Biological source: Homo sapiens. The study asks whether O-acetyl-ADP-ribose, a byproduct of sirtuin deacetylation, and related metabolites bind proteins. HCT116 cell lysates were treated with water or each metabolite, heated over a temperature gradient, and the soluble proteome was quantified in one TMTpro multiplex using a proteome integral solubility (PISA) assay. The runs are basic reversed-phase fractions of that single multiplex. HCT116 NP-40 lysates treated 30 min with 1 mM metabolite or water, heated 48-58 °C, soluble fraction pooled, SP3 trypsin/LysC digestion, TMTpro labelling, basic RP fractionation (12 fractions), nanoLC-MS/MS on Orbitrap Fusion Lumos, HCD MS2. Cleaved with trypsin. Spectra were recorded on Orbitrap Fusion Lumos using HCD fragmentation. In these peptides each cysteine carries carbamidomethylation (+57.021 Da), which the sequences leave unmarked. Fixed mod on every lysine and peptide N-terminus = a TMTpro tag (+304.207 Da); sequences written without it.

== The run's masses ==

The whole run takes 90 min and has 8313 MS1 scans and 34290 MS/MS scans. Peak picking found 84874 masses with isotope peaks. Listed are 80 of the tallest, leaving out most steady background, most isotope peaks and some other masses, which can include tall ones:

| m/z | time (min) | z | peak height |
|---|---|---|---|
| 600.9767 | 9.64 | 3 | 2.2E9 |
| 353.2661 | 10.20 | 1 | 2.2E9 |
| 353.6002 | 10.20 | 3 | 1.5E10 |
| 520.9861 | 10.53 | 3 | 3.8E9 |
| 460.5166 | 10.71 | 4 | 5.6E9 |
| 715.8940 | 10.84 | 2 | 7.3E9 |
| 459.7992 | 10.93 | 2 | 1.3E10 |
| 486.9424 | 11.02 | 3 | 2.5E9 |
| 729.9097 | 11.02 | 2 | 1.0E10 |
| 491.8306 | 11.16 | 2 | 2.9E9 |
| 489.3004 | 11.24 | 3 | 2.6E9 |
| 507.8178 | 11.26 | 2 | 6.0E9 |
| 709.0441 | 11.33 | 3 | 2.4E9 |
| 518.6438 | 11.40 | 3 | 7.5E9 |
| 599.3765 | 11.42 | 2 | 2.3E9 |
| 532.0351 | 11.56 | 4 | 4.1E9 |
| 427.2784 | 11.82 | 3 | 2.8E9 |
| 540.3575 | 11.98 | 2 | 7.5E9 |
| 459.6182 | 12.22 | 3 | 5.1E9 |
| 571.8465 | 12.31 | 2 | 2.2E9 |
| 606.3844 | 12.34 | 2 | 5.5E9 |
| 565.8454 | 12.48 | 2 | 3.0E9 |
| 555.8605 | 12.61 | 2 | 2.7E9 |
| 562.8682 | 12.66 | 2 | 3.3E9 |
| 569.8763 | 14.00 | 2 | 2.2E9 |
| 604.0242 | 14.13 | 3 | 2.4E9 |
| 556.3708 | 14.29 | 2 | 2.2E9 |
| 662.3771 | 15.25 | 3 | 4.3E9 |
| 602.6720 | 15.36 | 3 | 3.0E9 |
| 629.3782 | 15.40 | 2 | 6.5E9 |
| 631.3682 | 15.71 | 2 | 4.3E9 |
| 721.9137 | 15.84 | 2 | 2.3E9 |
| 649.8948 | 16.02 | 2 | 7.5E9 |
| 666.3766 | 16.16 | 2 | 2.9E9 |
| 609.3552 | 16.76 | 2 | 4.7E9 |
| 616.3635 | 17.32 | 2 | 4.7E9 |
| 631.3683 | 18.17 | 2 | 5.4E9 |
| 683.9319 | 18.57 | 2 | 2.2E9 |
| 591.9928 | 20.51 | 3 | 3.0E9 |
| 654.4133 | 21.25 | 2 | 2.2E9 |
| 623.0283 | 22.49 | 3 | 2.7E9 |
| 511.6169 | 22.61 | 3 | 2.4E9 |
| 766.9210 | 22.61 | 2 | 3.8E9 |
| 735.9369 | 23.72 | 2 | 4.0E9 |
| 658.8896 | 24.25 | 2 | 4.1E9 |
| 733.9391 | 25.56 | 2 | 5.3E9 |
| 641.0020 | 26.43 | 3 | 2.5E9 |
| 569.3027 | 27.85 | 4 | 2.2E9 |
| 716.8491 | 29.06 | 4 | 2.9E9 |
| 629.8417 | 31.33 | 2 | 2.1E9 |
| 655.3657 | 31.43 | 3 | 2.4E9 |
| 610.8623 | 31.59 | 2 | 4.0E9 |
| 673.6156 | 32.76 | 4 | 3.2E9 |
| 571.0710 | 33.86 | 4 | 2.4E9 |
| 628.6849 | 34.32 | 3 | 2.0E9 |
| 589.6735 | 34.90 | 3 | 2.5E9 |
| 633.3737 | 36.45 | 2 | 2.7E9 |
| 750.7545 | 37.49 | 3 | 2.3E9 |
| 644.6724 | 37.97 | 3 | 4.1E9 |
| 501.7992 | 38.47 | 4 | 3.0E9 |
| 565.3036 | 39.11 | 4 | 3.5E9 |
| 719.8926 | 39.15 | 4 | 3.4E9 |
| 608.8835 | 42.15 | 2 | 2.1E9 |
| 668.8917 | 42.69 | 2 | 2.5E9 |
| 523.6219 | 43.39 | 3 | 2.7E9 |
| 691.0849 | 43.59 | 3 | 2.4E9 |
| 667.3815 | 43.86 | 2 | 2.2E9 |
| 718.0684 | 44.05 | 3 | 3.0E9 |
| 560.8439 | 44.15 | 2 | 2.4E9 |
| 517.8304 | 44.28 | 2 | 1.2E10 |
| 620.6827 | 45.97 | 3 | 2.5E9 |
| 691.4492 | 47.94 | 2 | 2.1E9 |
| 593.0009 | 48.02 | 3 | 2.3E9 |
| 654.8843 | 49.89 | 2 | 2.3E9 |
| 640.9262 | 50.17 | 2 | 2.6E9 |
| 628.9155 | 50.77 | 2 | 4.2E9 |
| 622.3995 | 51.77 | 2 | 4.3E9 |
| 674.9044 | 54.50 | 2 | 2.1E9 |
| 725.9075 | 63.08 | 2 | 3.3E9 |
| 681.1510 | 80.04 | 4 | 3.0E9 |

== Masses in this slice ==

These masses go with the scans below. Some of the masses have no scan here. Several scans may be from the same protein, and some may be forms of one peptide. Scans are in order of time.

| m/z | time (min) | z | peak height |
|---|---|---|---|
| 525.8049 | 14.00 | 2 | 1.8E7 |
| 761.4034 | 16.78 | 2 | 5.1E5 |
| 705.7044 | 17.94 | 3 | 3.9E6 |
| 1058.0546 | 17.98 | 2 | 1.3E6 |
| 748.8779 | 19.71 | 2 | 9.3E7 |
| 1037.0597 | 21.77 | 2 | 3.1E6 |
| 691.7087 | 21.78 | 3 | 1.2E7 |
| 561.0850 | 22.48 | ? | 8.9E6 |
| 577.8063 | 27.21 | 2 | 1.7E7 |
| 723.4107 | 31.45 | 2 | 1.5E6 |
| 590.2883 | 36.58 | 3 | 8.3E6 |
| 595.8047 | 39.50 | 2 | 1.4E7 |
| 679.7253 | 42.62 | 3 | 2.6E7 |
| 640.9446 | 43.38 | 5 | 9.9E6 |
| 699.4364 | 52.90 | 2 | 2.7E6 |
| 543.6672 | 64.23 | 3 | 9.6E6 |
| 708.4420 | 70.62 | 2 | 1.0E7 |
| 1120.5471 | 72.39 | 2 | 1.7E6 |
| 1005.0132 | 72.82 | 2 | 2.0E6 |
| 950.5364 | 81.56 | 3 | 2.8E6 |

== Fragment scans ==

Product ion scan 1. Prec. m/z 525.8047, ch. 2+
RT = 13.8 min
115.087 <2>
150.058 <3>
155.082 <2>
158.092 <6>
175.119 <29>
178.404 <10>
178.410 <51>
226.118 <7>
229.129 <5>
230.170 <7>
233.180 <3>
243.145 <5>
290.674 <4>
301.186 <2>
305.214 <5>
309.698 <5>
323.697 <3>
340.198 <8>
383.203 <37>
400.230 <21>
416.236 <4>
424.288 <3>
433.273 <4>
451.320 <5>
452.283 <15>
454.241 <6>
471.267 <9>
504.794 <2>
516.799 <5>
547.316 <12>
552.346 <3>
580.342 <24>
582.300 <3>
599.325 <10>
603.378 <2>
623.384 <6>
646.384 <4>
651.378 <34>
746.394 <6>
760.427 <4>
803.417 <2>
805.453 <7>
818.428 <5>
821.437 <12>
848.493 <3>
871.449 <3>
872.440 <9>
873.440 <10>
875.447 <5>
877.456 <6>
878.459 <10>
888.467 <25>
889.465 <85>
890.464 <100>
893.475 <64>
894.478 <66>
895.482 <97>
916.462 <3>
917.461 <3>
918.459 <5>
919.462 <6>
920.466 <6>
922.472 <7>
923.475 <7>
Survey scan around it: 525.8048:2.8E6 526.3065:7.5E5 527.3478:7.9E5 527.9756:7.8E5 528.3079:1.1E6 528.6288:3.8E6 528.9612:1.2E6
Top candidate: FQAPGAR
Reliability: 0.98
Source protein: Aldehyde dehydrogenase family 16 member A1 (ALDH16A1, Q8IZ83)
Peak assignments:
115.087 <2> [?]
150.058 <3> [?]
155.082 <2> [?]
158.092 <6> [y1-NH3]
175.119 <29> [y1]
178.404 <10> [?]
178.410 <51> [?]
226.118 <7> [int(APG)]
229.129 <5> [y2-NH3]
230.170 <7> [?]
233.180 <3> [?]
243.145 <5> [?]
290.674 <4> [?]
301.186 <2> [?]
305.214 <5> [intact tag]
309.698 <5> [?]
323.697 <3> [?]
340.198 <8> [?]
383.203 <37> [y4-NH3]
400.230 <21> [y4]
416.236 <4> [?]
424.288 <3> [a1]
433.273 <4> [?]
451.320 <5> [?]
452.283 <15> [b1]
454.241 <6> [y5-NH3]
471.267 <9> [y5]
504.794 <2> [?]
516.799 <5> [p-H2O^2]
547.316 <12> [?]
552.346 <3> [a2]
580.342 <24> [b2]
582.300 <3> [y6-NH3]
599.325 <10> [y6]
603.378 <2> [?]
623.384 <6> [a3]
646.384 <4> [?]
651.378 <34> [b3]
746.394 <6> [?]
760.427 <4> [?]
803.417 <2> [?]
805.453 <7> [b5]
818.428 <5> [?]
821.437 <12> [?]
848.493 <3> [?]
871.449 <3> [?]
872.440 <9> [?]
873.440 <10> [?]
875.447 <5> [?]
877.456 <6> [?]
878.459 <10> [?]
888.467 <25> [?]
889.465 <85> [?]
890.464 <100> [?]
893.475 <64> [?]
894.478 <66> [?]
895.482 <97> [?]
916.462 <3> [?]
917.461 <3> [?]
918.459 <5> [?]
919.462 <6> [?]
920.466 <6> [?]
922.472 <7> [?]
923.475 <7> [?]

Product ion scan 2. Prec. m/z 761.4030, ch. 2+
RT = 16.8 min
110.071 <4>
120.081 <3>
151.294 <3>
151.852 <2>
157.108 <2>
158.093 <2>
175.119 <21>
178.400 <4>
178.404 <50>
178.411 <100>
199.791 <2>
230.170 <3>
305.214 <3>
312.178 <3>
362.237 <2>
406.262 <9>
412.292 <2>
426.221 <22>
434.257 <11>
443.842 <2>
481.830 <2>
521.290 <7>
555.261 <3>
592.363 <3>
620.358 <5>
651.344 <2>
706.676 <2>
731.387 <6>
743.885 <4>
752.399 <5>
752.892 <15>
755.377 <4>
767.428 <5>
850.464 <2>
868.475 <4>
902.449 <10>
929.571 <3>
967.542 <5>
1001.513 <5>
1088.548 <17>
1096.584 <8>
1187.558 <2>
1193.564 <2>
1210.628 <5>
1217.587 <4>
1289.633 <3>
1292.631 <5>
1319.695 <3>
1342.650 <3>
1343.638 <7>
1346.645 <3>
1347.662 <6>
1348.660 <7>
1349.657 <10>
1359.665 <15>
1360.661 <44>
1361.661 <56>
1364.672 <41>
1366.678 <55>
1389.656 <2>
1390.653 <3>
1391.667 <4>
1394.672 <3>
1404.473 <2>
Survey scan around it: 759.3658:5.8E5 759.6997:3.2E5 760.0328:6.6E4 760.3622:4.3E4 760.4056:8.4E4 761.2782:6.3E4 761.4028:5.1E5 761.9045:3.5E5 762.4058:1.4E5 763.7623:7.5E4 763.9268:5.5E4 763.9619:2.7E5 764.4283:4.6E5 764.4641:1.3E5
Top candidate: ESVFTVEGGHR
Reliability: 0.99
Source protein: Prohibitin-2 (PHB2, Q99623)
Peak assignments:
110.071 <4> [H immonium]
120.081 <3> [F immonium]
151.294 <3> [?]
151.852 <2> [?]
157.108 <2> [y1-H2O]
158.093 <2> [y1-NH3]
175.119 <21> [y1]
178.400 <4> [?]
178.404 <50> [?]
178.411 <100> [?]
199.791 <2> [?]
230.170 <3> [?]
305.214 <3> [intact tag]
312.178 <3> [y2]
362.237 <2> [?]
406.262 <9> [a1]
412.292 <2> [?]
426.221 <22> [y4]
434.257 <11> [b1]
443.842 <2> [?]
481.830 <2> [?]
521.290 <7> [b2]
555.261 <3> [y5]
592.363 <3> [a3]
620.358 <5> [b3]
651.344 <2> [?]
706.676 <2> [?]
731.387 <6> [?]
743.885 <4> [?]
752.399 <5> [p-H2O^2]
752.892 <15> [p-NH3^2]
755.377 <4> [y7]
767.428 <5> [b4]
850.464 <2> [b5-H2O]
868.475 <4> [b5]
902.449 <10> [y8]
929.571 <3> [?]
967.542 <5> [b6]
1001.513 <5> [y9]
1088.548 <17> [y10]
1096.584 <8> [b7]
1187.558 <2> [?]
1193.564 <2> [?]
1210.628 <5> [b9]
1217.587 <4> [?]
1289.633 <3> [?]
1292.631 <5> [?]
1319.695 <3> [?]
1342.650 <3> [?]
1343.638 <7> [?]
1346.645 <3> [?]
1347.662 <6> [?]
1348.660 <7> [?]
1349.657 <10> [?]
1359.665 <15> [?]
1360.661 <44> [?]
1361.661 <56> [?]
1364.672 <41> [?]
1366.678 <55> [?]
1389.656 <2> [?]
1390.653 <3> [?]
1391.667 <4> [?]
1394.672 <3> [?]
1404.473 <2> [?]

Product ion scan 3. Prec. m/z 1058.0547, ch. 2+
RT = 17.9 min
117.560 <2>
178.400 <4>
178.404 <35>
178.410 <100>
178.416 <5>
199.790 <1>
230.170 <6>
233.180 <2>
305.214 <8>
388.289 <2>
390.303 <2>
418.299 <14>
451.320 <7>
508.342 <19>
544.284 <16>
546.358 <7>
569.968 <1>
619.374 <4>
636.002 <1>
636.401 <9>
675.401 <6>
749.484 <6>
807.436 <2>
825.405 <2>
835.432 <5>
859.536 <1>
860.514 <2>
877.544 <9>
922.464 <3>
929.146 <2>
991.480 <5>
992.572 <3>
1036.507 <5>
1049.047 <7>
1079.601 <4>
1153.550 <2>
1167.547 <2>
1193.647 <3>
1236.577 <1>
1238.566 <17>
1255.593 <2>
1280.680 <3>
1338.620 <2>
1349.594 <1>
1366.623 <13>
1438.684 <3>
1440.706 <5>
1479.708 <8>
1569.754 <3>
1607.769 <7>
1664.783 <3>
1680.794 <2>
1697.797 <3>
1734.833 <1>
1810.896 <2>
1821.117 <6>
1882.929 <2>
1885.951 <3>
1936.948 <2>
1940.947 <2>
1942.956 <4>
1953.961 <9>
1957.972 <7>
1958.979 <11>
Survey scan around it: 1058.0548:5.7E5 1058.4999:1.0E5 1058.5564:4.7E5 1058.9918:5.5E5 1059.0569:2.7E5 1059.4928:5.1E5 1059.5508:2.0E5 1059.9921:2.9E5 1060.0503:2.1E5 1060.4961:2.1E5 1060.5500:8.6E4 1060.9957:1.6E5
Top candidate: LQECSNSDQLQGK
Reliability: 0.99
Source protein: Protein kintoun (DNAAF2, Q9NVR5)
Peak assignments:
117.560 <2> [?]
178.400 <4> [?]
178.404 <35> [?]
178.410 <100> [?]
178.416 <5> [?]
199.790 <1> [?]
230.170 <6> [?]
233.180 <2> [?]
305.214 <8> [intact tag]
388.289 <2> [?]
390.303 <2> [a1]
418.299 <14> [b1]
451.320 <7> [y1]
508.342 <19> [y2]
544.284 <16> [?]
546.358 <7> [b2]
569.968 <1> [?]
619.374 <4> [y3-NH3]
636.002 <1> [?]
636.401 <9> [y3]
675.401 <6> [b3]
749.484 <6> [y4]
807.436 <2> [a4]
825.405 <2> [?]
835.432 <5> [b4]
859.536 <1> [?]
860.514 <2> [y5-NH3]
877.544 <9> [y5]
922.464 <3> [b5]
929.146 <2> [?]
991.480 <5> [?]
992.572 <3> [y6]
1036.507 <5> [b6]
1049.047 <7> [p-H2O^2]
1079.601 <4> [y7]
1153.550 <2> [?]
1167.547 <2> [?]
1193.647 <3> [y8]
1236.577 <1> [?]
1238.566 <17> [b8]
1255.593 <2> [?]
1280.680 <3> [y9]
1338.620 <2> [?]
1349.594 <1> [b9-NH3]
1366.623 <13> [b9]
1438.684 <3> [?]
1440.706 <5> [y10]
1479.708 <8> [b10]
1569.754 <3> [y11]
1607.769 <7> [b11]
1664.783 <3> [b12]
1680.794 <2> [y12-NH3]
1697.797 <3> [y12]
1734.833 <1> [?]
1810.896 <2> [?]
1821.117 <6> [?]
1882.929 <2> [?]
1885.951 <3> [?]
1936.948 <2> [?]
1940.947 <2> [?]
1942.956 <4> [?]
1953.961 <9> [?]
1957.972 <7> [?]
1958.979 <11> [?]

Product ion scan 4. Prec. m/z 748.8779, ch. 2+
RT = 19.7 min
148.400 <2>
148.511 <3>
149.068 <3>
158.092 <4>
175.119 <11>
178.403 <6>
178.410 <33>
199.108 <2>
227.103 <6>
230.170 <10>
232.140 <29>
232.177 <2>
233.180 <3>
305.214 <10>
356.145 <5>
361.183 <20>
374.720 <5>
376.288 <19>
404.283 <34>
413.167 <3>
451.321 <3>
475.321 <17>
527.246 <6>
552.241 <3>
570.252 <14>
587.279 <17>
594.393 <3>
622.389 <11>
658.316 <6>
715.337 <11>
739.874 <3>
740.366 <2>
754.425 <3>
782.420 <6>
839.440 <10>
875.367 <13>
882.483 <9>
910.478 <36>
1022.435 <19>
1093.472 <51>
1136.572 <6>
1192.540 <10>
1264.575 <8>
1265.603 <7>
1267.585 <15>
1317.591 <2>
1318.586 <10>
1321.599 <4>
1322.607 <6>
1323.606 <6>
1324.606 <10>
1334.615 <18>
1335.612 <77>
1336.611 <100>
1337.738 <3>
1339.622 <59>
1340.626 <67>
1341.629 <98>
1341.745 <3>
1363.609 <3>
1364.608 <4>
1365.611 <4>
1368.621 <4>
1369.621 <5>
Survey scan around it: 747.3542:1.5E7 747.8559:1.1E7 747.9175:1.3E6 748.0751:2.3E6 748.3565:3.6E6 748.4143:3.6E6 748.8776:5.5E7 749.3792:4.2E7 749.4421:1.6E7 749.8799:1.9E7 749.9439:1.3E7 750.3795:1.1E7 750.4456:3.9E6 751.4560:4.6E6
Top candidate: VAFCGAPEEGR
Reliability: 0.99
Source protein: Aldehyde dehydrogenase family 16 member A1 (ALDH16A1, Q8IZ83)
Peak assignments:
148.400 <2> [?]
148.511 <3> [?]
149.068 <3> [?]
158.092 <4> [y1-NH3]
175.119 <11> [y1]
178.403 <6> [?]
178.410 <33> [?]
199.108 <2> [?]
227.103 <6> [?]
230.170 <10> [?]
232.140 <29> [y2]
232.177 <2> [?]
233.180 <3> [?]
305.214 <10> [intact tag]
356.145 <5> [int(PEE)]
361.183 <20> [y3]
374.720 <5> [?]
376.288 <19> [a1]
404.283 <34> [b1]
413.167 <3> [int(PEEG)]
451.321 <3> [?]
475.321 <17> [b2]
527.246 <6> [?]
552.241 <3> [?]
570.252 <14> [y5-NH3]
587.279 <17> [y5]
594.393 <3> [a3]
622.389 <11> [b3]
658.316 <6> [y6]
715.337 <11> [y7]
739.874 <3> [p-H2O^2]
740.366 <2> [p-NH3^2]
754.425 <3> [a4]
782.420 <6> [b4]
839.440 <10> [b5]
875.367 <13> [y8]
882.483 <9> [a6]
910.478 <36> [b6]
1022.435 <19> [y9]
1093.472 <51> [y10]
1136.572 <6> [b8]
1192.540 <10> [?]
1264.575 <8> [?]
1265.603 <7> [?]
1267.585 <15> [?]
1317.591 <2> [?]
1318.586 <10> [?]
1321.599 <4> [?]
1322.607 <6> [?]
1323.606 <6> [?]
1324.606 <10> [?]
1334.615 <18> [?]
1335.612 <77> [?]
1336.611 <100> [?]
1337.738 <3> [?]
1339.622 <59> [?]
1340.626 <67> [?]
1341.629 <98> [?]
1341.745 <3> [?]
1363.609 <3> [?]
1364.608 <4> [?]
1365.611 <4> [?]
1368.621 <4> [?]
1369.621 <5> [?]

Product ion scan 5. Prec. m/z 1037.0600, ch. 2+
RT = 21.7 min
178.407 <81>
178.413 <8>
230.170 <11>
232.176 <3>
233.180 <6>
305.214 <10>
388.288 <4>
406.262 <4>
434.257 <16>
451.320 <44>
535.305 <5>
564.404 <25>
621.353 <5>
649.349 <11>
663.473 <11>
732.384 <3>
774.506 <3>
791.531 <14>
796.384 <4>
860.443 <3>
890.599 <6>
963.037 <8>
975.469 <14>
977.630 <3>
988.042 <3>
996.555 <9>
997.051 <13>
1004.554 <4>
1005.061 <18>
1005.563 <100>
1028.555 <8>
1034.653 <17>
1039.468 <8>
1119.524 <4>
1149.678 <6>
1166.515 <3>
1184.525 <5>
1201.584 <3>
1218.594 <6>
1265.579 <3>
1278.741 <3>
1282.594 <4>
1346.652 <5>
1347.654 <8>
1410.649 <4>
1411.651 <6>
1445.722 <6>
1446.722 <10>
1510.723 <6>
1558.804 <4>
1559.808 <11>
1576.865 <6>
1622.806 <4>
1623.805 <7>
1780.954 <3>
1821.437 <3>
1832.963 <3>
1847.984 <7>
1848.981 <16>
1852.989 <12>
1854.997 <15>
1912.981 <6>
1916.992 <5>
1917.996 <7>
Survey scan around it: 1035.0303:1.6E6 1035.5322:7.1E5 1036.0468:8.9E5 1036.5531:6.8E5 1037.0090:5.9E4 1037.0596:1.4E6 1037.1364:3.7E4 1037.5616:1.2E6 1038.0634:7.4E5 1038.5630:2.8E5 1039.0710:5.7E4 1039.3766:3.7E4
Top candidate: ETNM(+15.99)QDGSVQVIK
Reliability: 0.99
Source protein: Protein kintoun (DNAAF2, Q9NVR5)
Peak assignments:
178.407 <81> [?]
178.413 <8> [?]
230.170 <11> [?]
232.176 <3> [?]
233.180 <6> [?]
305.214 <10> [intact tag]
388.288 <4> [?]
406.262 <4> [a1]
434.257 <16> [b1]
451.320 <44> [y1]
535.305 <5> [b2]
564.404 <25> [y2]
621.353 <5> [a3]
649.349 <11> [b3]
663.473 <11> [y3]
732.384 <3> [b4-CH4SO]
774.506 <3> [y4-NH3]
791.531 <14> [y4]
796.384 <4> [b4]
860.443 <3> [b5-CH4SO]
890.599 <6> [y5]
963.037 <8> [?]
975.469 <14> [b6-CH4SO]
977.630 <3> [y6]
988.042 <3> [?]
996.555 <9> [?]
997.051 <13> [?]
1004.554 <4> [?]
1005.061 <18> [p-CH4SO^2]
1005.563 <100> [?]
1028.555 <8> [p-NH3^2]
1034.653 <17> [y7]
1039.468 <8> [b6]
1119.524 <4> [b8-CH4SO]
1149.678 <6> [y8]
1166.515 <3> [?]
1184.525 <5> [?]
1201.584 <3> [?]
1218.594 <6> [b9-CH4SO]
1265.579 <3> [?]
1278.741 <3> [?]
1282.594 <4> [b9]
1346.652 <5> [b10-CH4SO]
1347.654 <8> [b10-CH4SO iso1]
1410.649 <4> [b10]
1411.651 <6> [b10 iso1]
1445.722 <6> [b11-CH4SO]
1446.722 <10> [b11-CH4SO iso1]
1510.723 <6> [?]
1558.804 <4> [b12-CH4SO]
1559.808 <11> [?]
1576.865 <6> [?]
1622.806 <4> [b12]
1623.805 <7> [b12 iso1]
1780.954 <3> [?]
1821.437 <3> [?]
1832.963 <3> [?]
1847.984 <7> [?]
1848.981 <16> [?]
1852.989 <12> [?]
1854.997 <15> [?]
1912.981 <6> [?]
1916.992 <5> [?]
1917.996 <7> [?]

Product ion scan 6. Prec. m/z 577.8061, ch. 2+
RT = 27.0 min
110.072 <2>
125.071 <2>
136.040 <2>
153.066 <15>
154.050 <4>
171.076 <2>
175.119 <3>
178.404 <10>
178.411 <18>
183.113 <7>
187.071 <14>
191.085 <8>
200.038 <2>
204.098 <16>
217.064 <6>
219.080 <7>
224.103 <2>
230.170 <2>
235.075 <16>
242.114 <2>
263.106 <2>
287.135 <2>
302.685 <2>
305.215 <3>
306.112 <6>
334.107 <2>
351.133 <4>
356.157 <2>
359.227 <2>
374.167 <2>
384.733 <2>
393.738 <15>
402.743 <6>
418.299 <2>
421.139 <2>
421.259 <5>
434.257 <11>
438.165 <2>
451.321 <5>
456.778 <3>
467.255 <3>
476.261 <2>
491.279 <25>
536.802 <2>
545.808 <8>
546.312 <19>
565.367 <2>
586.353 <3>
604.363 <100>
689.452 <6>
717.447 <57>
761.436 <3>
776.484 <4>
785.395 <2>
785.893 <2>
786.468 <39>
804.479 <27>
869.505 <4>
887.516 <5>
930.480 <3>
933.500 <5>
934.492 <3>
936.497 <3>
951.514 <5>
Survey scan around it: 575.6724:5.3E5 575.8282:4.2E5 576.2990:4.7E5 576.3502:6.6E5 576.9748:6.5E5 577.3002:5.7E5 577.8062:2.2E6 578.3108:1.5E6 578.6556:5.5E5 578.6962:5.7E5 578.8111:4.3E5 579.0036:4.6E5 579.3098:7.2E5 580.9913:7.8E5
Top candidate: EGLLSM(+15.99)AN
Reliability: 0.99
Source protein: Peptidyl-prolyl cis-trans isomerase D (PPID, Q08752)
Peak assignments:
110.072 <2> [?]
125.071 <2> [?]
136.040 <2> [?]
153.066 <15> [?]
154.050 <4> [?]
171.076 <2> [?]
175.119 <3> [?]
178.404 <10> [?]
178.411 <18> [?]
183.113 <7> [?]
187.071 <14> [y2-NH3]
191.085 <8> [int(M(+15.99)A-CO)]
200.038 <2> [?]
204.098 <16> [y2]
217.064 <6> [int(SM(+15.99)-H2O)]
219.080 <7> [int(M(+15.99)A)]
224.103 <2> [?]
230.170 <2> [?]
235.075 <16> [int(SM(+15.99))]
242.114 <2> [?]
263.106 <2> [?]
287.135 <2> [y3-CH4SO]
302.685 <2> [?]
305.215 <3> [intact tag]
306.112 <6> [int(SM(+15.99)A)]
334.107 <2> [y3-NH3]
351.133 <4> [y3]
356.157 <2> [?]
359.227 <2> [?]
374.167 <2> [y4-CH4SO]
384.733 <2> [?]
393.738 <15> [?]
402.743 <6> [?]
418.299 <2> [?]
421.139 <2> [y4-NH3]
421.259 <5> [?]
434.257 <11> [b1]
438.165 <2> [y4]
451.321 <5> [?]
456.778 <3> [?]
467.255 <3> [?]
476.261 <2> [?]
491.279 <25> [b2]
536.802 <2> [?]
545.808 <8> [p-CH4SO^2]
546.312 <19> [?]
565.367 <2> [?]
586.353 <3> [b3-H2O]
604.363 <100> [b3]
689.452 <6> [a4]
717.447 <57> [b4]
761.436 <3> [?]
776.484 <4> [a5]
785.395 <2> [?]
785.893 <2> [?]
786.468 <39> [b5-H2O]
804.479 <27> [b5]
869.505 <4> [?]
887.516 <5> [b6-CH4SO]
930.480 <3> [?]
933.500 <5> [b6-H2O]
934.492 <3> [?]
936.497 <3> [?]
951.514 <5> [b6]

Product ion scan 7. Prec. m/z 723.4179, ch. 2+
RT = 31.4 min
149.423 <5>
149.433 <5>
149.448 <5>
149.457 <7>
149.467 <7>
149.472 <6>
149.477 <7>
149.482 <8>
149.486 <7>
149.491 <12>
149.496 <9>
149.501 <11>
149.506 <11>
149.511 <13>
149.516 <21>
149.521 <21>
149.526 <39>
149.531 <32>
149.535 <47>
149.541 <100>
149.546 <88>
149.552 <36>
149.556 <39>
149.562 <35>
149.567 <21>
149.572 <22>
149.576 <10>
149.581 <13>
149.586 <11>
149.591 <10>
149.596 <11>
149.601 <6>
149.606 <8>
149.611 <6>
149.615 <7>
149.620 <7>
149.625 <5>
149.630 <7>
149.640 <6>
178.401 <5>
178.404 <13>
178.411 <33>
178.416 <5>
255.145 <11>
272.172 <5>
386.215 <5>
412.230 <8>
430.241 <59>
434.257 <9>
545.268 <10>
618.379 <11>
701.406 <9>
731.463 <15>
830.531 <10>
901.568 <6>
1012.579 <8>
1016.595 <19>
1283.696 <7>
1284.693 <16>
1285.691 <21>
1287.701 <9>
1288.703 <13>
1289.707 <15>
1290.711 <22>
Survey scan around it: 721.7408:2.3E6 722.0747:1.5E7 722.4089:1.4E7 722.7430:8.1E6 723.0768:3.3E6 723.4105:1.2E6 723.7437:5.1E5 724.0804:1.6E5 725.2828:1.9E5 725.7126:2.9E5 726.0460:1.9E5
Top candidate: EALLVAN(+0.98)GTPR
Reliability: 0.99
Source protein: Aldehyde dehydrogenase family 16 member A1 (ALDH16A1, Q8IZ83)
Peak assignments:
149.423 <5> [?]
149.433 <5> [?]
149.448 <5> [?]
149.457 <7> [?]
149.467 <7> [?]
149.472 <6> [?]
149.477 <7> [?]
149.482 <8> [?]
149.486 <7> [?]
149.491 <12> [?]
149.496 <9> [?]
149.501 <11> [?]
149.506 <11> [?]
149.511 <13> [?]
149.516 <21> [?]
149.521 <21> [?]
149.526 <39> [?]
149.531 <32> [?]
149.535 <47> [?]
149.541 <100> [?]
149.546 <88> [?]
149.552 <36> [?]
149.556 <39> [?]
149.562 <35> [?]
149.567 <21> [?]
149.572 <22> [?]
149.576 <10> [?]
149.581 <13> [?]
149.586 <11> [?]
149.591 <10> [?]
149.596 <11> [?]
149.601 <6> [?]
149.606 <8> [?]
149.611 <6> [?]
149.615 <7> [?]
149.620 <7> [?]
149.625 <5> [?]
149.630 <7> [?]
149.640 <6> [?]
178.401 <5> [?]
178.404 <13> [?]
178.411 <33> [?]
178.416 <5> [?]
255.145 <11> [y2-NH3]
272.172 <5> [y2]
386.215 <5> [?]
412.230 <8> [y4-H2O]
430.241 <59> [y4]
434.257 <9> [b1]
545.268 <10> [y5]
618.379 <11> [b3]
701.406 <9> [?]
731.463 <15> [b4]
830.531 <10> [b5]
901.568 <6> [b6]
1012.579 <8> [y10]
1016.595 <19> [b7]
1283.696 <7> [?]
1284.693 <16> [?]
1285.691 <21> [?]
1287.701 <9> [?]
1288.703 <13> [?]
1289.707 <15> [?]
1290.711 <22> [?]

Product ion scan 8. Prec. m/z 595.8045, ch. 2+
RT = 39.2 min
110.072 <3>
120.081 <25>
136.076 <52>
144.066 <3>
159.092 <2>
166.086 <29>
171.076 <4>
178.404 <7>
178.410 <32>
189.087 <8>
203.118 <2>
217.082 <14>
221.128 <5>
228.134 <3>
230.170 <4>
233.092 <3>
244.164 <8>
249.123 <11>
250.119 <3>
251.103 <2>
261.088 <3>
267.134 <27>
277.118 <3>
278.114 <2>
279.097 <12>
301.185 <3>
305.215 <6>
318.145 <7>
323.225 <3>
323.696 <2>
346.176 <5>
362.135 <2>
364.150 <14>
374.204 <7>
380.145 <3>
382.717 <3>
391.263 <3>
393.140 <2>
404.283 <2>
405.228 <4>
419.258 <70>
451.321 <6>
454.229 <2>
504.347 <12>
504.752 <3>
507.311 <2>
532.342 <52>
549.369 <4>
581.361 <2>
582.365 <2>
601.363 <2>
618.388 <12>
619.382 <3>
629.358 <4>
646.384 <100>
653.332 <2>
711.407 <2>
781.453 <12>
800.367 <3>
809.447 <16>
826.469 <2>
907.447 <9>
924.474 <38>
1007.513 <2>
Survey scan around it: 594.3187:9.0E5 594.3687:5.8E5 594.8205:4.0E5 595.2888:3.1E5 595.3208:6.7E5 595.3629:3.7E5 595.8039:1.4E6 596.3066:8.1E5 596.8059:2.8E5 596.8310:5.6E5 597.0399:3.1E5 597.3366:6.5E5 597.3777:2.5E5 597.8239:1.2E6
Top candidate: NLNYDTF
Reliability: 0.99
Source protein: Aldehyde dehydrogenase family 16 member A1 (ALDH16A1, Q8IZ83)
Peak assignments:
110.072 <3> [?]
120.081 <25> [F immonium]
136.076 <52> [Y immonium]
144.066 <3> [?]
159.092 <2> [?]
166.086 <29> [y1]
171.076 <4> [?]
178.404 <7> [?]
178.410 <32> [?]
189.087 <8> [int(DT-CO)]
203.118 <2> [?]
217.082 <14> [int(DT)]
221.128 <5> [?]
228.134 <3> [int(LN)]
230.170 <4> [?]
233.092 <3> [?]
244.164 <8> [?]
249.123 <11> [y2-H2O]
250.119 <3> [int(NY-CO)]
251.103 <2> [int(YD-CO)]
261.088 <3> [?]
267.134 <27> [y2]
277.118 <3> [?]
278.114 <2> [int(NY)]
279.097 <12> [int(YD)]
301.185 <3> [?]
305.215 <6> [intact tag]
318.145 <7> [?]
323.225 <3> [?]
323.696 <2> [?]
346.176 <5> [?]
362.135 <2> [int(YDT-H2O)]
364.150 <14> [y3-H2O]
374.204 <7> [?]
380.145 <3> [int(YDT)]
382.717 <3> [?]
391.263 <3> [a1]
393.140 <2> [int(NYD)]
404.283 <2> [?]
405.228 <4> [?]
419.258 <70> [b1]
451.321 <6> [?]
454.229 <2> [?]
504.347 <12> [a2]
504.752 <3> [?]
507.311 <2> [?]
532.342 <52> [b2]
549.369 <4> [?]
581.361 <2> [?]
582.365 <2> [?]
601.363 <2> [?]
618.388 <12> [a3]
619.382 <3> [?]
629.358 <4> [b3-NH3]
646.384 <100> [b3]
653.332 <2> [?]
711.407 <2> [?]
781.453 <12> [a4]
800.367 <3> [?]
809.447 <16> [b4]
826.469 <2> [?]
907.447 <9> [b5-NH3]
924.474 <38> [b5]
1007.513 <2> [b6-H2O]

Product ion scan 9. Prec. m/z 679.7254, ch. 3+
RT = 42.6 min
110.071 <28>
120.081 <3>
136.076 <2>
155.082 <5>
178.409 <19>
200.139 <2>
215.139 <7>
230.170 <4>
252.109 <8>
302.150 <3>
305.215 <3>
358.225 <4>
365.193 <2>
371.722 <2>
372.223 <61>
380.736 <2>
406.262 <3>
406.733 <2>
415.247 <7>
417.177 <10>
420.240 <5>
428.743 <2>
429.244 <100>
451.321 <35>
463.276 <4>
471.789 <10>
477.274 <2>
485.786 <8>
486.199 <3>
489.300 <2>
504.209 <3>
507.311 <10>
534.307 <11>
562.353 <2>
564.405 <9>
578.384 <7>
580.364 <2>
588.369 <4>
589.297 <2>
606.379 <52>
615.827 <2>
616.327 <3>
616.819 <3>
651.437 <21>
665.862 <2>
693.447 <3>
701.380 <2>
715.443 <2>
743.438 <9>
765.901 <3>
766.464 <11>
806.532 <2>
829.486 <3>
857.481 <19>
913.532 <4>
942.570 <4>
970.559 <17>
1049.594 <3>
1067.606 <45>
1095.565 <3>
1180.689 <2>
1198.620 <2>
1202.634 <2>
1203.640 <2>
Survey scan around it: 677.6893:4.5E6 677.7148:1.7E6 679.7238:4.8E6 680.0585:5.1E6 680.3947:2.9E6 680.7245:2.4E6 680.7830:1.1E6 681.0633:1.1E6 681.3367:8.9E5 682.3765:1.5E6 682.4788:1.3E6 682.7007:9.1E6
Top candidate: TTVHNIPGFDSIK
Reliability: 0.99
Source protein: Protein kintoun (DNAAF2, Q9NVR5)
Peak assignments:
110.071 <28> [H immonium]
120.081 <3> [F immonium]
136.076 <2> [?]
155.082 <5> [int(PG)]
178.409 <19> [?]
200.139 <2> [?]
215.139 <7> [?]
230.170 <4> [?]
252.109 <8> [int(HN)]
302.150 <3> [int(PGF)]
305.215 <3> [intact tag]
358.225 <4> [?]
365.193 <2> [int(HNI)]
371.722 <2> [?]
372.223 <61> [b4^2]
380.736 <2> [?]
406.262 <3> [b1]
406.733 <2> [?]
415.247 <7> [?]
417.177 <10> [int(PGFD)]
420.240 <5> [b5-H2O^2]
428.743 <2> [?]
429.244 <100> [b5^2]
451.321 <35> [y1]
463.276 <4> [?]
471.789 <10> [?]
477.274 <2> [b6-NH3^2]
485.786 <8> [b6^2]
486.199 <3> [?]
489.300 <2> [b2-H2O]
504.209 <3> [int(PGFDS)]
507.311 <10> [b2]
534.307 <11> [b7^2]
562.353 <2> [?]
564.405 <9> [y2]
578.384 <7> [a3]
580.364 <2> [?]
588.369 <4> [b3-H2O]
589.297 <2> [?]
606.379 <52> [b3]
615.827 <2> [?]
616.327 <3> [?]
616.819 <3> [?]
651.437 <21> [y3]
665.862 <2> [?]
693.447 <3> [?]
701.380 <2> [?]
715.443 <2> [a4]
743.438 <9> [b4]
765.901 <3> [?]
766.464 <11> [y4]
806.532 <2> [?]
829.486 <3> [a5]
857.481 <19> [b5]
913.532 <4> [y5]
942.570 <4> [a6]
970.559 <17> [b6]
1049.594 <3> [?]
1067.606 <45> [?]
1095.565 <3> [?]
1180.689 <2> [y8]
1198.620 <2> [?]
1202.634 <2> [?]
1203.640 <2> [?]

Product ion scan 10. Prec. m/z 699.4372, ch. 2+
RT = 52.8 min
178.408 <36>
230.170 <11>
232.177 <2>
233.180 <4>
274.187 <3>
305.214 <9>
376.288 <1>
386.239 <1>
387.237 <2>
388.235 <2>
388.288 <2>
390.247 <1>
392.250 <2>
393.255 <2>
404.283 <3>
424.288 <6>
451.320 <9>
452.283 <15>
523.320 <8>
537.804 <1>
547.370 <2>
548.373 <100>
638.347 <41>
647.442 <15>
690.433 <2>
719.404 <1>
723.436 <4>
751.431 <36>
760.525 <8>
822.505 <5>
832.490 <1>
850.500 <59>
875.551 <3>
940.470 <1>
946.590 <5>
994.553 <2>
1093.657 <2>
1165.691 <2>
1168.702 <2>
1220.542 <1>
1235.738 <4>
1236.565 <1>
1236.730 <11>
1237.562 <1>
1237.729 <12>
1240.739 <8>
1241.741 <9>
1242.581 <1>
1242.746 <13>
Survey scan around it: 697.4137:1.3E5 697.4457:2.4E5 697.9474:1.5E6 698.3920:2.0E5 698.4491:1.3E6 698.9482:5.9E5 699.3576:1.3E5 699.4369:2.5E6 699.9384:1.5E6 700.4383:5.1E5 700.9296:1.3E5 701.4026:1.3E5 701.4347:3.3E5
Top candidate: FADIVPK
Reliability: 0.99
Source protein: Peptidyl-prolyl cis-trans isomerase D (PPID, Q08752)
Peak assignments:
178.408 <36> [?]
230.170 <11> [?]
232.177 <2> [?]
233.180 <4> [?]
274.187 <3> [?]
305.214 <9> [intact tag]
376.288 <1> [?]
386.239 <1> [?]
387.237 <2> [?]
388.235 <2> [?]
388.288 <2> [?]
390.247 <1> [?]
392.250 <2> [?]
393.255 <2> [?]
404.283 <3> [?]
424.288 <6> [a1]
451.320 <9> [y1]
452.283 <15> [b1]
523.320 <8> [b2]
537.804 <1> [?]
547.370 <2> [?]
548.373 <100> [y2]
638.347 <41> [b3]
647.442 <15> [y3]
690.433 <2> [p-H2O^2]
719.404 <1> [?]
723.436 <4> [a4]
751.431 <36> [b4]
760.525 <8> [y4]
822.505 <5> [a5]
832.490 <1> [b5-H2O]
850.500 <59> [b5]
875.551 <3> [y5]
940.470 <1> [?]
946.590 <5> [y6]
994.553 <2> [?]
1093.657 <2> [?]
1165.691 <2> [?]
1168.702 <2> [?]
1220.542 <1> [?]
1235.738 <4> [?]
1236.565 <1> [?]
1236.730 <11> [?]
1237.562 <1> [?]
1237.729 <12> [?]
1240.739 <8> [?]
1241.741 <9> [?]
1242.581 <1> [?]
1242.746 <13> [?]

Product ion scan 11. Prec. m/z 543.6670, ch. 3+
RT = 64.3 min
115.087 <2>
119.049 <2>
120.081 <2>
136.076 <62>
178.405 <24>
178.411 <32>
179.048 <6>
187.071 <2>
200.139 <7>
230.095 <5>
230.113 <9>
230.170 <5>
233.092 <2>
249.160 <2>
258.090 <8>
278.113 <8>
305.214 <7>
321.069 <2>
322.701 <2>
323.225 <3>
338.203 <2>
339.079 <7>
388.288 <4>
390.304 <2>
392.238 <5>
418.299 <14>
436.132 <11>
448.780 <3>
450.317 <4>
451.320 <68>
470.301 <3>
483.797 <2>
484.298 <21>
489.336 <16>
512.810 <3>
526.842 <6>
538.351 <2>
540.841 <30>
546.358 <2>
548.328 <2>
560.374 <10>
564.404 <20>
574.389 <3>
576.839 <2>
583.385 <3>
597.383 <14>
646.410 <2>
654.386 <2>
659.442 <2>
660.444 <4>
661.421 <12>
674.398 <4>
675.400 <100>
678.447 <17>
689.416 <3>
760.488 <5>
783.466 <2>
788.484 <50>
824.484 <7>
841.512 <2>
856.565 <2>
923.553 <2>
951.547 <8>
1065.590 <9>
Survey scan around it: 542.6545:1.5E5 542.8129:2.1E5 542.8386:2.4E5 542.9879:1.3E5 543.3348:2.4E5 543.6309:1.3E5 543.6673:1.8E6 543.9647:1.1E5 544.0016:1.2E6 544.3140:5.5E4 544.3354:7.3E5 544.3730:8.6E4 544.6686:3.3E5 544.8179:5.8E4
Top candidate: LAADLYNIK
Reliability: 0.99
Source protein: Arf-GAP with SH3 domain, ANK repeat and PH domain-containing protein 1 (ASAP1, Q9ULH1)
Peak assignments:
115.087 <2> [?]
119.049 <2> [?]
120.081 <2> [?]
136.076 <62> [Y immonium]
178.405 <24> [?]
178.411 <32> [?]
179.048 <6> [?]
187.071 <2> [int(AD)]
200.139 <7> [?]
230.095 <5> [?]
230.113 <9> [?]
230.170 <5> [?]
233.092 <2> [?]
249.160 <2> [?]
258.090 <8> [?]
278.113 <8> [int(YN)]
305.214 <7> [intact tag]
321.069 <2> [?]
322.701 <2> [?]
323.225 <3> [?]
338.203 <2> [?]
339.079 <7> [?]
388.288 <4> [?]
390.304 <2> [a1]
392.238 <5> [?]
418.299 <14> [b1]
436.132 <11> [?]
448.780 <3> [?]
450.317 <4> [?]
451.320 <68> [y1]
470.301 <3> [?]
483.797 <2> [?]
484.298 <21> [?]
489.336 <16> [b2]
512.810 <3> [?]
526.842 <6> [?]
538.351 <2> [?]
540.841 <30> [?]
546.358 <2> [?]
548.328 <2> [?]
560.374 <10> [b3]
564.404 <20> [y2]
574.389 <3> [?]
576.839 <2> [?]
583.385 <3> [?]
597.383 <14> [?]
646.410 <2> [?]
654.386 <2> [?]
659.442 <2> [?]
660.444 <4> [?]
661.421 <12> [y3-NH3]
674.398 <4> [?]
675.400 <100> [b4]
678.447 <17> [y3]
689.416 <3> [?]
760.488 <5> [a5]
783.466 <2> [?]
788.484 <50> [b5]
824.484 <7> [y4-NH3]
841.512 <2> [y4]
856.565 <2> [?]
923.553 <2> [a6]
951.547 <8> [b6]
1065.590 <9> [b7]

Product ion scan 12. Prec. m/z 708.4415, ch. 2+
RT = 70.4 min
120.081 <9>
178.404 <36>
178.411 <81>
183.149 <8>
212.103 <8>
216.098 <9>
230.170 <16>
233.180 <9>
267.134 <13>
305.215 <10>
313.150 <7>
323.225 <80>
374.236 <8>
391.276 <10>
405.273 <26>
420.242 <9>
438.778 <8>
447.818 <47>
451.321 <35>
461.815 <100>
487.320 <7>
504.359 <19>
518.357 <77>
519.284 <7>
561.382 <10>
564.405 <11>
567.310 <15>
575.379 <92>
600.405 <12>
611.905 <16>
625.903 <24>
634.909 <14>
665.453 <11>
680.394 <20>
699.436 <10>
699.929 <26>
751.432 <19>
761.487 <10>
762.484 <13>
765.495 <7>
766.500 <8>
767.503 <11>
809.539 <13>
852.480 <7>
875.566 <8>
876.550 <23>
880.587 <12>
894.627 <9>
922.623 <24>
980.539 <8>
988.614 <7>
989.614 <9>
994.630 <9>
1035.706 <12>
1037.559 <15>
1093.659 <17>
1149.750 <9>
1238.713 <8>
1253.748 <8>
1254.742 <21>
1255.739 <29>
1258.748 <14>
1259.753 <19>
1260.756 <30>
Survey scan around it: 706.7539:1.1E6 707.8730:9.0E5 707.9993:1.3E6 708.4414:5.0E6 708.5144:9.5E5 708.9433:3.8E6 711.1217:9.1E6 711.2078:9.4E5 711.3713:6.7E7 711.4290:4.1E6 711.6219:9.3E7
Top candidate: DFALTIK
Reliability: 0.90
Source protein: Probable ATP-dependent RNA helicase DDX60 (DDX60, Q8IY21)
Peak assignments:
120.081 <9> [F immonium]
178.404 <36> [?]
178.411 <81> [?]
183.149 <8> [?]
212.103 <8> [?]
216.098 <9> [?]
230.170 <16> [?]
233.180 <9> [?]
267.134 <13> [?]
305.215 <10> [intact tag]
313.150 <7> [?]
323.225 <80> [?]
374.236 <8> [?]
391.276 <10> [?]
405.273 <26> [?]
420.242 <9> [b1]
438.778 <8> [?]
447.818 <47> [?]
451.321 <35> [y1]
461.815 <100> [?]
487.320 <7> [?]
504.359 <19> [?]
518.357 <77> [?]
519.284 <7> [?]
561.382 <10> [?]
564.405 <11> [y2]
567.310 <15> [b2]
575.379 <92> [?]
600.405 <12> [?]
611.905 <16> [?]
625.903 <24> [?]
634.909 <14> [?]
665.453 <11> [y3]
680.394 <20> [?]
699.436 <10> [p-H2O^2]
699.929 <26> [p-NH3^2]
751.432 <19> [b4]
761.487 <10> [?]
762.484 <13> [?]
765.495 <7> [?]
766.500 <8> [?]
767.503 <11> [?]
809.539 <13> [?]
852.480 <7> [b5]
875.566 <8> [?]
876.550 <23> [?]
880.587 <12> [?]
894.627 <9> [?]
922.623 <24> [?]
980.539 <8> [?]
988.614 <7> [?]
989.614 <9> [?]
994.630 <9> [?]
1035.706 <12> [?]
1037.559 <15> [?]
1093.659 <17> [?]
1149.750 <9> [?]
1238.713 <8> [?]
1253.748 <8> [?]
1254.742 <21> [?]
1255.739 <29> [?]
1258.748 <14> [?]
1259.753 <19> [?]
1260.756 <30> [?]

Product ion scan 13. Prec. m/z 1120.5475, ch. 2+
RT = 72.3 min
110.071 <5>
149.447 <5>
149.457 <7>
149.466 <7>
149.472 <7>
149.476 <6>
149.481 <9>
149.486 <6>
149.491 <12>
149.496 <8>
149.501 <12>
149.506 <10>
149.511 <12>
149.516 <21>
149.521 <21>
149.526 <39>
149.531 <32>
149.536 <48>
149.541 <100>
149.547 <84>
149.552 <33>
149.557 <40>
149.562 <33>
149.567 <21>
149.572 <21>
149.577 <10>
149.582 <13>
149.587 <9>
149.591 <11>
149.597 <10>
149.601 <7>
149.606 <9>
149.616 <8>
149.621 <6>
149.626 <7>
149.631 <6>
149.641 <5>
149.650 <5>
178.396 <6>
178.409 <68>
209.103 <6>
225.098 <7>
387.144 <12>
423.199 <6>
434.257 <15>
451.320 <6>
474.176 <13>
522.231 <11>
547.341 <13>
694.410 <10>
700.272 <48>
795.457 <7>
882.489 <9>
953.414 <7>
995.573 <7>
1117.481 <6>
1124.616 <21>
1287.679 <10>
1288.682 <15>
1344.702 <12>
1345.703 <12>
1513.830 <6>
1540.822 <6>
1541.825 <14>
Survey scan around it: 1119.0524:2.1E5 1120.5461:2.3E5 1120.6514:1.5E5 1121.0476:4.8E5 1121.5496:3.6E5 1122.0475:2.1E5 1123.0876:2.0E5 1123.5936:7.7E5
Top candidate: EIFTSLEYGPVPESHAC
Reliability: 0.99
Source protein: Aldehyde dehydrogenase family 16 member A1 (ALDH16A1, Q8IZ83)
Peak assignments:
110.071 <5> [H immonium]
149.447 <5> [?]
149.457 <7> [?]
149.466 <7> [?]
149.472 <7> [?]
149.476 <6> [?]
149.481 <9> [?]
149.486 <6> [?]
149.491 <12> [?]
149.496 <8> [?]
149.501 <12> [?]
149.506 <10> [?]
149.511 <12> [?]
149.516 <21> [?]
149.521 <21> [?]
149.526 <39> [?]
149.531 <32> [?]
149.536 <48> [?]
149.541 <100> [?]
149.547 <84> [?]
149.552 <33> [?]
149.557 <40> [?]
149.562 <33> [?]
149.567 <21> [?]
149.572 <21> [?]
149.577 <10> [?]
149.582 <13> [?]
149.587 <9> [?]
149.591 <11> [?]
149.597 <10> [?]
149.601 <7> [?]
149.606 <9> [?]
149.616 <8> [?]
149.621 <6> [?]
149.626 <7> [?]
149.631 <6> [?]
149.641 <5> [?]
149.650 <5> [?]
178.396 <6> [?]
178.409 <68> [?]
209.103 <6> [?]
225.098 <7> [?]
387.144 <12> [y3]
423.199 <6> [?]
434.257 <15> [b1]
451.320 <6> [?]
474.176 <13> [y4]
522.231 <11> [?]
547.341 <13> [b2]
694.410 <10> [b3]
700.272 <48> [y6]
795.457 <7> [b4]
882.489 <9> [b5]
953.414 <7> [y9]
995.573 <7> [b6]
1117.481 <6> [?]
1124.616 <21> [b7]
1287.679 <10> [b8]
1288.682 <15> [b8 iso1]
1344.702 <12> [b9]
1345.703 <12> [b9 iso1]
1513.830 <6> [?]
1540.822 <6> [b11]
1541.825 <14> [?]

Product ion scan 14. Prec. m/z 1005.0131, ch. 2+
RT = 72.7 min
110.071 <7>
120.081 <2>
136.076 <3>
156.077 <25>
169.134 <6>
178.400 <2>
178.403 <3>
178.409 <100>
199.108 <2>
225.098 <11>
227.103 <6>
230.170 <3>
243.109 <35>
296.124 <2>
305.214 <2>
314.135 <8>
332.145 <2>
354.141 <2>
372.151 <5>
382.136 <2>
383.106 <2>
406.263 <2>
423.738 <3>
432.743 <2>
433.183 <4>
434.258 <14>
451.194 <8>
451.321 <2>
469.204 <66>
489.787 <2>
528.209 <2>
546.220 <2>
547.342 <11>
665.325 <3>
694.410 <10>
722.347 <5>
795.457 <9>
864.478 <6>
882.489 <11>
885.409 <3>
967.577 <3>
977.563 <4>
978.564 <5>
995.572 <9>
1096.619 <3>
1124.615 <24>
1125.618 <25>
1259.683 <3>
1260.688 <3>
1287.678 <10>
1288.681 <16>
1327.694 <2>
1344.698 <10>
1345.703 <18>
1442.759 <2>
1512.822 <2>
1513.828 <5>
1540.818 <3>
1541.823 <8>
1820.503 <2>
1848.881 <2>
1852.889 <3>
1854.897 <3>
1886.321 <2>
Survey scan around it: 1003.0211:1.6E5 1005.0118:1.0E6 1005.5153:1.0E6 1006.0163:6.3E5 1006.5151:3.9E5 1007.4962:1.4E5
Relative to scan 13, the neutral mass is about 231.07 Da lighter. Shared peaks include that scan's b3, b4, b5, b6, b7, b8, b9 and b11. Shifted by that mass: that scan's y3 to 156.077 (y1 here), y4 to 243.109 (y2 here), y6 to 469.204 (y4 here), y9 to 722.347 (y7 here).
Top candidate: EIFTSLEYGPVPESH
Reliability: 0.99
Source protein: Aldehyde dehydrogenase family 16 member A1 (ALDH16A1, Q8IZ83)
Peak assignments:
110.071 <7> [H immonium]
120.081 <2> [F immonium]
136.076 <3> [Y immonium]
156.077 <25> [y1]
169.134 <6> [?]
178.400 <2> [?]
178.403 <3> [?]
178.409 <100> [?]
199.108 <2> [int(PE-CO)]
225.098 <11> [y2-H2O]
227.103 <6> [int(PE)]
230.170 <3> [?]
243.109 <35> [y2]
296.124 <2> [int(PES-H2O)]
305.214 <2> [intact tag]
314.135 <8> [int(PES)]
332.145 <2> [?]
354.141 <2> [y3-H2O]
372.151 <5> [y3]
382.136 <2> [?]
383.106 <2> [?]
406.263 <2> [a1]
423.738 <3> [?]
432.743 <2> [?]
433.183 <4> [?]
434.258 <14> [b1]
451.194 <8> [y4-H2O]
451.321 <2> [?]
469.204 <66> [y4]
489.787 <2> [?]
528.209 <2> [?]
546.220 <2> [?]
547.342 <11> [b2]
665.325 <3> [y6]
694.410 <10> [b3]
722.347 <5> [y7]
795.457 <9> [b4]
864.478 <6> [b5-H2O]
882.489 <11> [b5]
885.409 <3> [y8]
967.577 <3> [a6]
977.563 <4> [b6-H2O]
978.564 <5> [?]
995.572 <9> [b6]
1096.619 <3> [a7]
1124.615 <24> [b7]
1125.618 <25> [b7 iso1]
1259.683 <3> [a8]
1260.688 <3> [a8 iso1]
1287.678 <10> [b8]
1288.681 <16> [b8 iso1]
1327.694 <2> [?]
1344.698 <10> [b9]
1345.703 <18> [?]
1442.759 <2> [?]
1512.822 <2> [a11]
1513.828 <5> [?]
1540.818 <3> [b11]
1541.823 <8> [?]
1820.503 <2> [?]
1848.881 <2> [?]
1852.889 <3> [?]
1854.897 <3> [?]
1886.321 <2> [?]

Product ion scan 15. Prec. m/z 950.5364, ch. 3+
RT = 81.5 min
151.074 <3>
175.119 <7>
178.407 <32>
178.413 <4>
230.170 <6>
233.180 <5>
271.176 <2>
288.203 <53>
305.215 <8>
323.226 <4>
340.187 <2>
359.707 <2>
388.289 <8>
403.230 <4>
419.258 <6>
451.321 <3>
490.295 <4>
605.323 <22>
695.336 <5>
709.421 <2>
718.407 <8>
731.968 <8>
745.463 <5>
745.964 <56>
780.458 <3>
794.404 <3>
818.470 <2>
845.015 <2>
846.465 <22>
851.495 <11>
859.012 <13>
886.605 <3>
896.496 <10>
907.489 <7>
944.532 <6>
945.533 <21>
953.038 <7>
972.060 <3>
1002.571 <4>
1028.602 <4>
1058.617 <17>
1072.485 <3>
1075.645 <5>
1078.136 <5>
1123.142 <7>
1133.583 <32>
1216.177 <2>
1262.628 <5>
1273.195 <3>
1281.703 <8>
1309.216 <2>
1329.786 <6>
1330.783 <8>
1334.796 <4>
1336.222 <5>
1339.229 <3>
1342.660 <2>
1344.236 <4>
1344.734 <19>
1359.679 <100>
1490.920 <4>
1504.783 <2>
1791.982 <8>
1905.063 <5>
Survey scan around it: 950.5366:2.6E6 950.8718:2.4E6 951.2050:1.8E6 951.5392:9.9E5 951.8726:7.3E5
Top candidate: NADLQVLKPEPELVYEDLR
Reliability: 0.99
Source protein: Polymeric immunoglobulin receptor (PIGR, P01833)
Peak assignments:
151.074 <3> [?]
175.119 <7> [y1]
178.407 <32> [?]
178.413 <4> [?]
230.170 <6> [?]
233.180 <5> [?]
271.176 <2> [y2-NH3]
288.203 <53> [y2]
305.215 <8> [intact tag]
323.226 <4> [?]
340.187 <2> [int(PEL)]
359.707 <2> [?]
388.289 <8> [?]
403.230 <4> [y3]
419.258 <6> [b1]
451.321 <3> [?]
490.295 <4> [b2]
605.323 <22> [b3]
695.336 <5> [y5]
709.421 <2> [?]
718.407 <8> [b4]
731.968 <8> [?]
745.463 <5> [?]
745.964 <56> [b8^2]
780.458 <3> [?]
794.404 <3> [y6]
818.470 <2> [a5]
845.015 <2> [?]
846.465 <22> [b5]
851.495 <11> [?]
859.012 <13> [b10^2]
886.605 <3> [?]
896.496 <10> [y12^2]
907.489 <7> [y7]
944.532 <6> [p-H2O^3]
945.533 <21> [b6]
953.038 <7> [y13^2]
972.060 <3> [b12^2]
1002.571 <4> [y14^2]
1028.602 <4> [b13^2]
1058.617 <17> [b7]
1072.485 <3> [?]
1075.645 <5> [?]
1078.136 <5> [b14^2]
1123.142 <7> [y16^2]
1133.583 <32> [y9]
1216.177 <2> [y18^2]
1262.628 <5> [y10]
1273.195 <3> [b17-NH3^2]
1281.703 <8> [b17^2]
1309.216 <2> [?]
1329.786 <6> [?]
1330.783 <8> [?]
1334.796 <4> [?]
1336.222 <5> [?]
1339.229 <3> [?]
1342.660 <2> [y11-NH3]
1344.236 <4> [?]
1344.734 <19> [?]
1359.679 <100> [y11]
1490.920 <4> [b8]
1504.783 <2> [?]
1791.982 <8> [y12]
1905.063 <5> [y13]

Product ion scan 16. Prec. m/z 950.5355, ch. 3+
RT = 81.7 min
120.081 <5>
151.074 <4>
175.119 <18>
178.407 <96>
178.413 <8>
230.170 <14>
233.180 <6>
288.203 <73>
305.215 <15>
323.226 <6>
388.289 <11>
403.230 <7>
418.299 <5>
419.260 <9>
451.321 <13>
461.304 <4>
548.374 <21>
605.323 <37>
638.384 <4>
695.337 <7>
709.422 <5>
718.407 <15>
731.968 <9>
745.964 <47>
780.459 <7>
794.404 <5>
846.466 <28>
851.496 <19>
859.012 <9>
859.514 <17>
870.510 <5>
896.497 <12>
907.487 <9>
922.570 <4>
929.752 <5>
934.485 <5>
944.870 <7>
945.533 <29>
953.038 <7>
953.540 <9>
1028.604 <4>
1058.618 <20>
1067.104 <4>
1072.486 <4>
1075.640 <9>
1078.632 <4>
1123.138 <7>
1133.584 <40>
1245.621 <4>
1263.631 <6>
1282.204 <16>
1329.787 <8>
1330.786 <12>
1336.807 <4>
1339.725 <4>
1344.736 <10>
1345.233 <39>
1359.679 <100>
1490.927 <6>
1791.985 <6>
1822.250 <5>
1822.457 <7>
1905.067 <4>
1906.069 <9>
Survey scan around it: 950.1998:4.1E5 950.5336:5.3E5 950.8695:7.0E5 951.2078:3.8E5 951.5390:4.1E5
Same precursor as scan 15 and at about the same time. The peaks in common include scan 15's y7, y9, y11, y12, y12^2, y13, y13^2 and y16^2.
Top candidate: NADLQVLKPEPELVYEDLR
Reliability: 0.99
Source protein: Polymeric immunoglobulin receptor (PIGR, P01833)
Peak assignments:
120.081 <5> [?]
151.074 <4> [?]
175.119 <18> [y1]
178.407 <96> [?]
178.413 <8> [?]
230.170 <14> [?]
233.180 <6> [?]
288.203 <73> [y2]
305.215 <15> [intact tag]
323.226 <6> [?]
388.289 <11> [?]
403.230 <7> [y3]
418.299 <5> [?]
419.260 <9> [b1]
451.321 <13> [?]
461.304 <4> [?]
548.374 <21> [?]
605.323 <37> [b3]
638.384 <4> [?]
695.337 <7> [y5]
709.422 <5> [?]
718.407 <15> [b4]
731.968 <9> [?]
745.964 <47> [b8^2]
780.459 <7> [?]
794.404 <5> [y6]
846.466 <28> [b5]
851.496 <19> [?]
859.012 <9> [b10^2]
859.514 <17> [b10^2 iso1]
870.510 <5> [?]
896.497 <12> [y12^2]
907.487 <9> [y7]
922.570 <4> [?]
929.752 <5> [?]
934.485 <5> [?]
944.870 <7> [?]
945.533 <29> [b6]
953.038 <7> [y13^2]
953.540 <9> [y13^2 iso1]
1028.604 <4> [b13^2]
1058.618 <20> [b7]
1067.104 <4> [?]
1072.486 <4> [?]
1075.640 <9> [?]
1078.632 <4> [?]
1123.138 <7> [y16^2]
1133.584 <40> [y9]
1245.621 <4> [?]
1263.631 <6> [?]
1282.204 <16> [?]
1329.787 <8> [?]
1330.786 <12> [?]
1336.807 <4> [?]
1339.725 <4> [?]
1344.736 <10> [?]
1345.233 <39> [?]
1359.679 <100> [y11]
1490.927 <6> [b8]
1791.985 <6> [y12]
1822.250 <5> [?]
1822.457 <7> [?]
1905.067 <4> [y13]
1906.069 <9> [y13 iso1]

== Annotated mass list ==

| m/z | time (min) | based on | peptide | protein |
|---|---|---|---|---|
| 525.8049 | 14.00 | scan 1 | FQAPGAR | ALDH16A1 |
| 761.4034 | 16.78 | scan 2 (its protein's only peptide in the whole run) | ESVFTVEGGHR | PHB2 (rests on one peptide) |
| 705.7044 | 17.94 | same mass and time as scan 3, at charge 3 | LQECSNSDQLQGK | DNAAF2 |
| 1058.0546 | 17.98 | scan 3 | LQECSNSDQLQGK | DNAAF2 |
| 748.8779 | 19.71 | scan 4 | VAFCGAPEEGR | ALDH16A1 |
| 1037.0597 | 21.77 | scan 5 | ETNM(+15.99)QDGSVQVIK | DNAAF2 |
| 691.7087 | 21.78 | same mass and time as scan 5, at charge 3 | ETNM(+15.99)QDGSVQVIK | DNAAF2 |
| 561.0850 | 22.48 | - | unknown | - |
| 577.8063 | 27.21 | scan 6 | EGLLSM(+15.99)AN | PPID |
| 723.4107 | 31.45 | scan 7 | EALLVAN(+0.98)GTPR | ALDH16A1 |
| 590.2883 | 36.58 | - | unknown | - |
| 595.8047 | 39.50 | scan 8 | NLNYDTF | ALDH16A1 |
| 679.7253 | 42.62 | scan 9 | TTVHNIPGFDSIK | DNAAF2 |
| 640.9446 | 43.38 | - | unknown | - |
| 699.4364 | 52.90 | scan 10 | FADIVPK | PPID |
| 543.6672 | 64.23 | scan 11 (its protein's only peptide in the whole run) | LAADLYNIK | ASAP1 (rests on one peptide) |
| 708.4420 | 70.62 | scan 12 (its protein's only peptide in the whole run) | DFALTIK | DDX60 (rests on one peptide) |
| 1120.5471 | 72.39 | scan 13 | EIFTSLEYGPVPESHAC | ALDH16A1 |
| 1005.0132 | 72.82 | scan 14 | EIFTSLEYGPVPESH | ALDH16A1 |
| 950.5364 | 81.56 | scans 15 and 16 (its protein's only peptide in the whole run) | NADLQVLKPEPELVYEDLR | PIGR (rests on one peptide) |

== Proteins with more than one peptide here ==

- Scans 1, 4, 7, 8, 13 and 14: 6 peptides of Aldehyde dehydrogenase family 16 member A1 (ALDH16A1, Q8IZ83). These scans cover residues 12-28, 246-256, 414-424, 500-506 and 536-542 of its 802 residues.
- Scans 3, 5 and 9: 3 peptides of Protein kintoun (DNAAF2, Q9NVR5). These scans cover residues 670-682 and 793-818 of its 837 residues.
- Scans 6 and 10: 2 peptides of Peptidyl-prolyl cis-trans isomerase D (PPID, Q08752). These scans cover residues 37-43 and 115-122 of its 370 residues.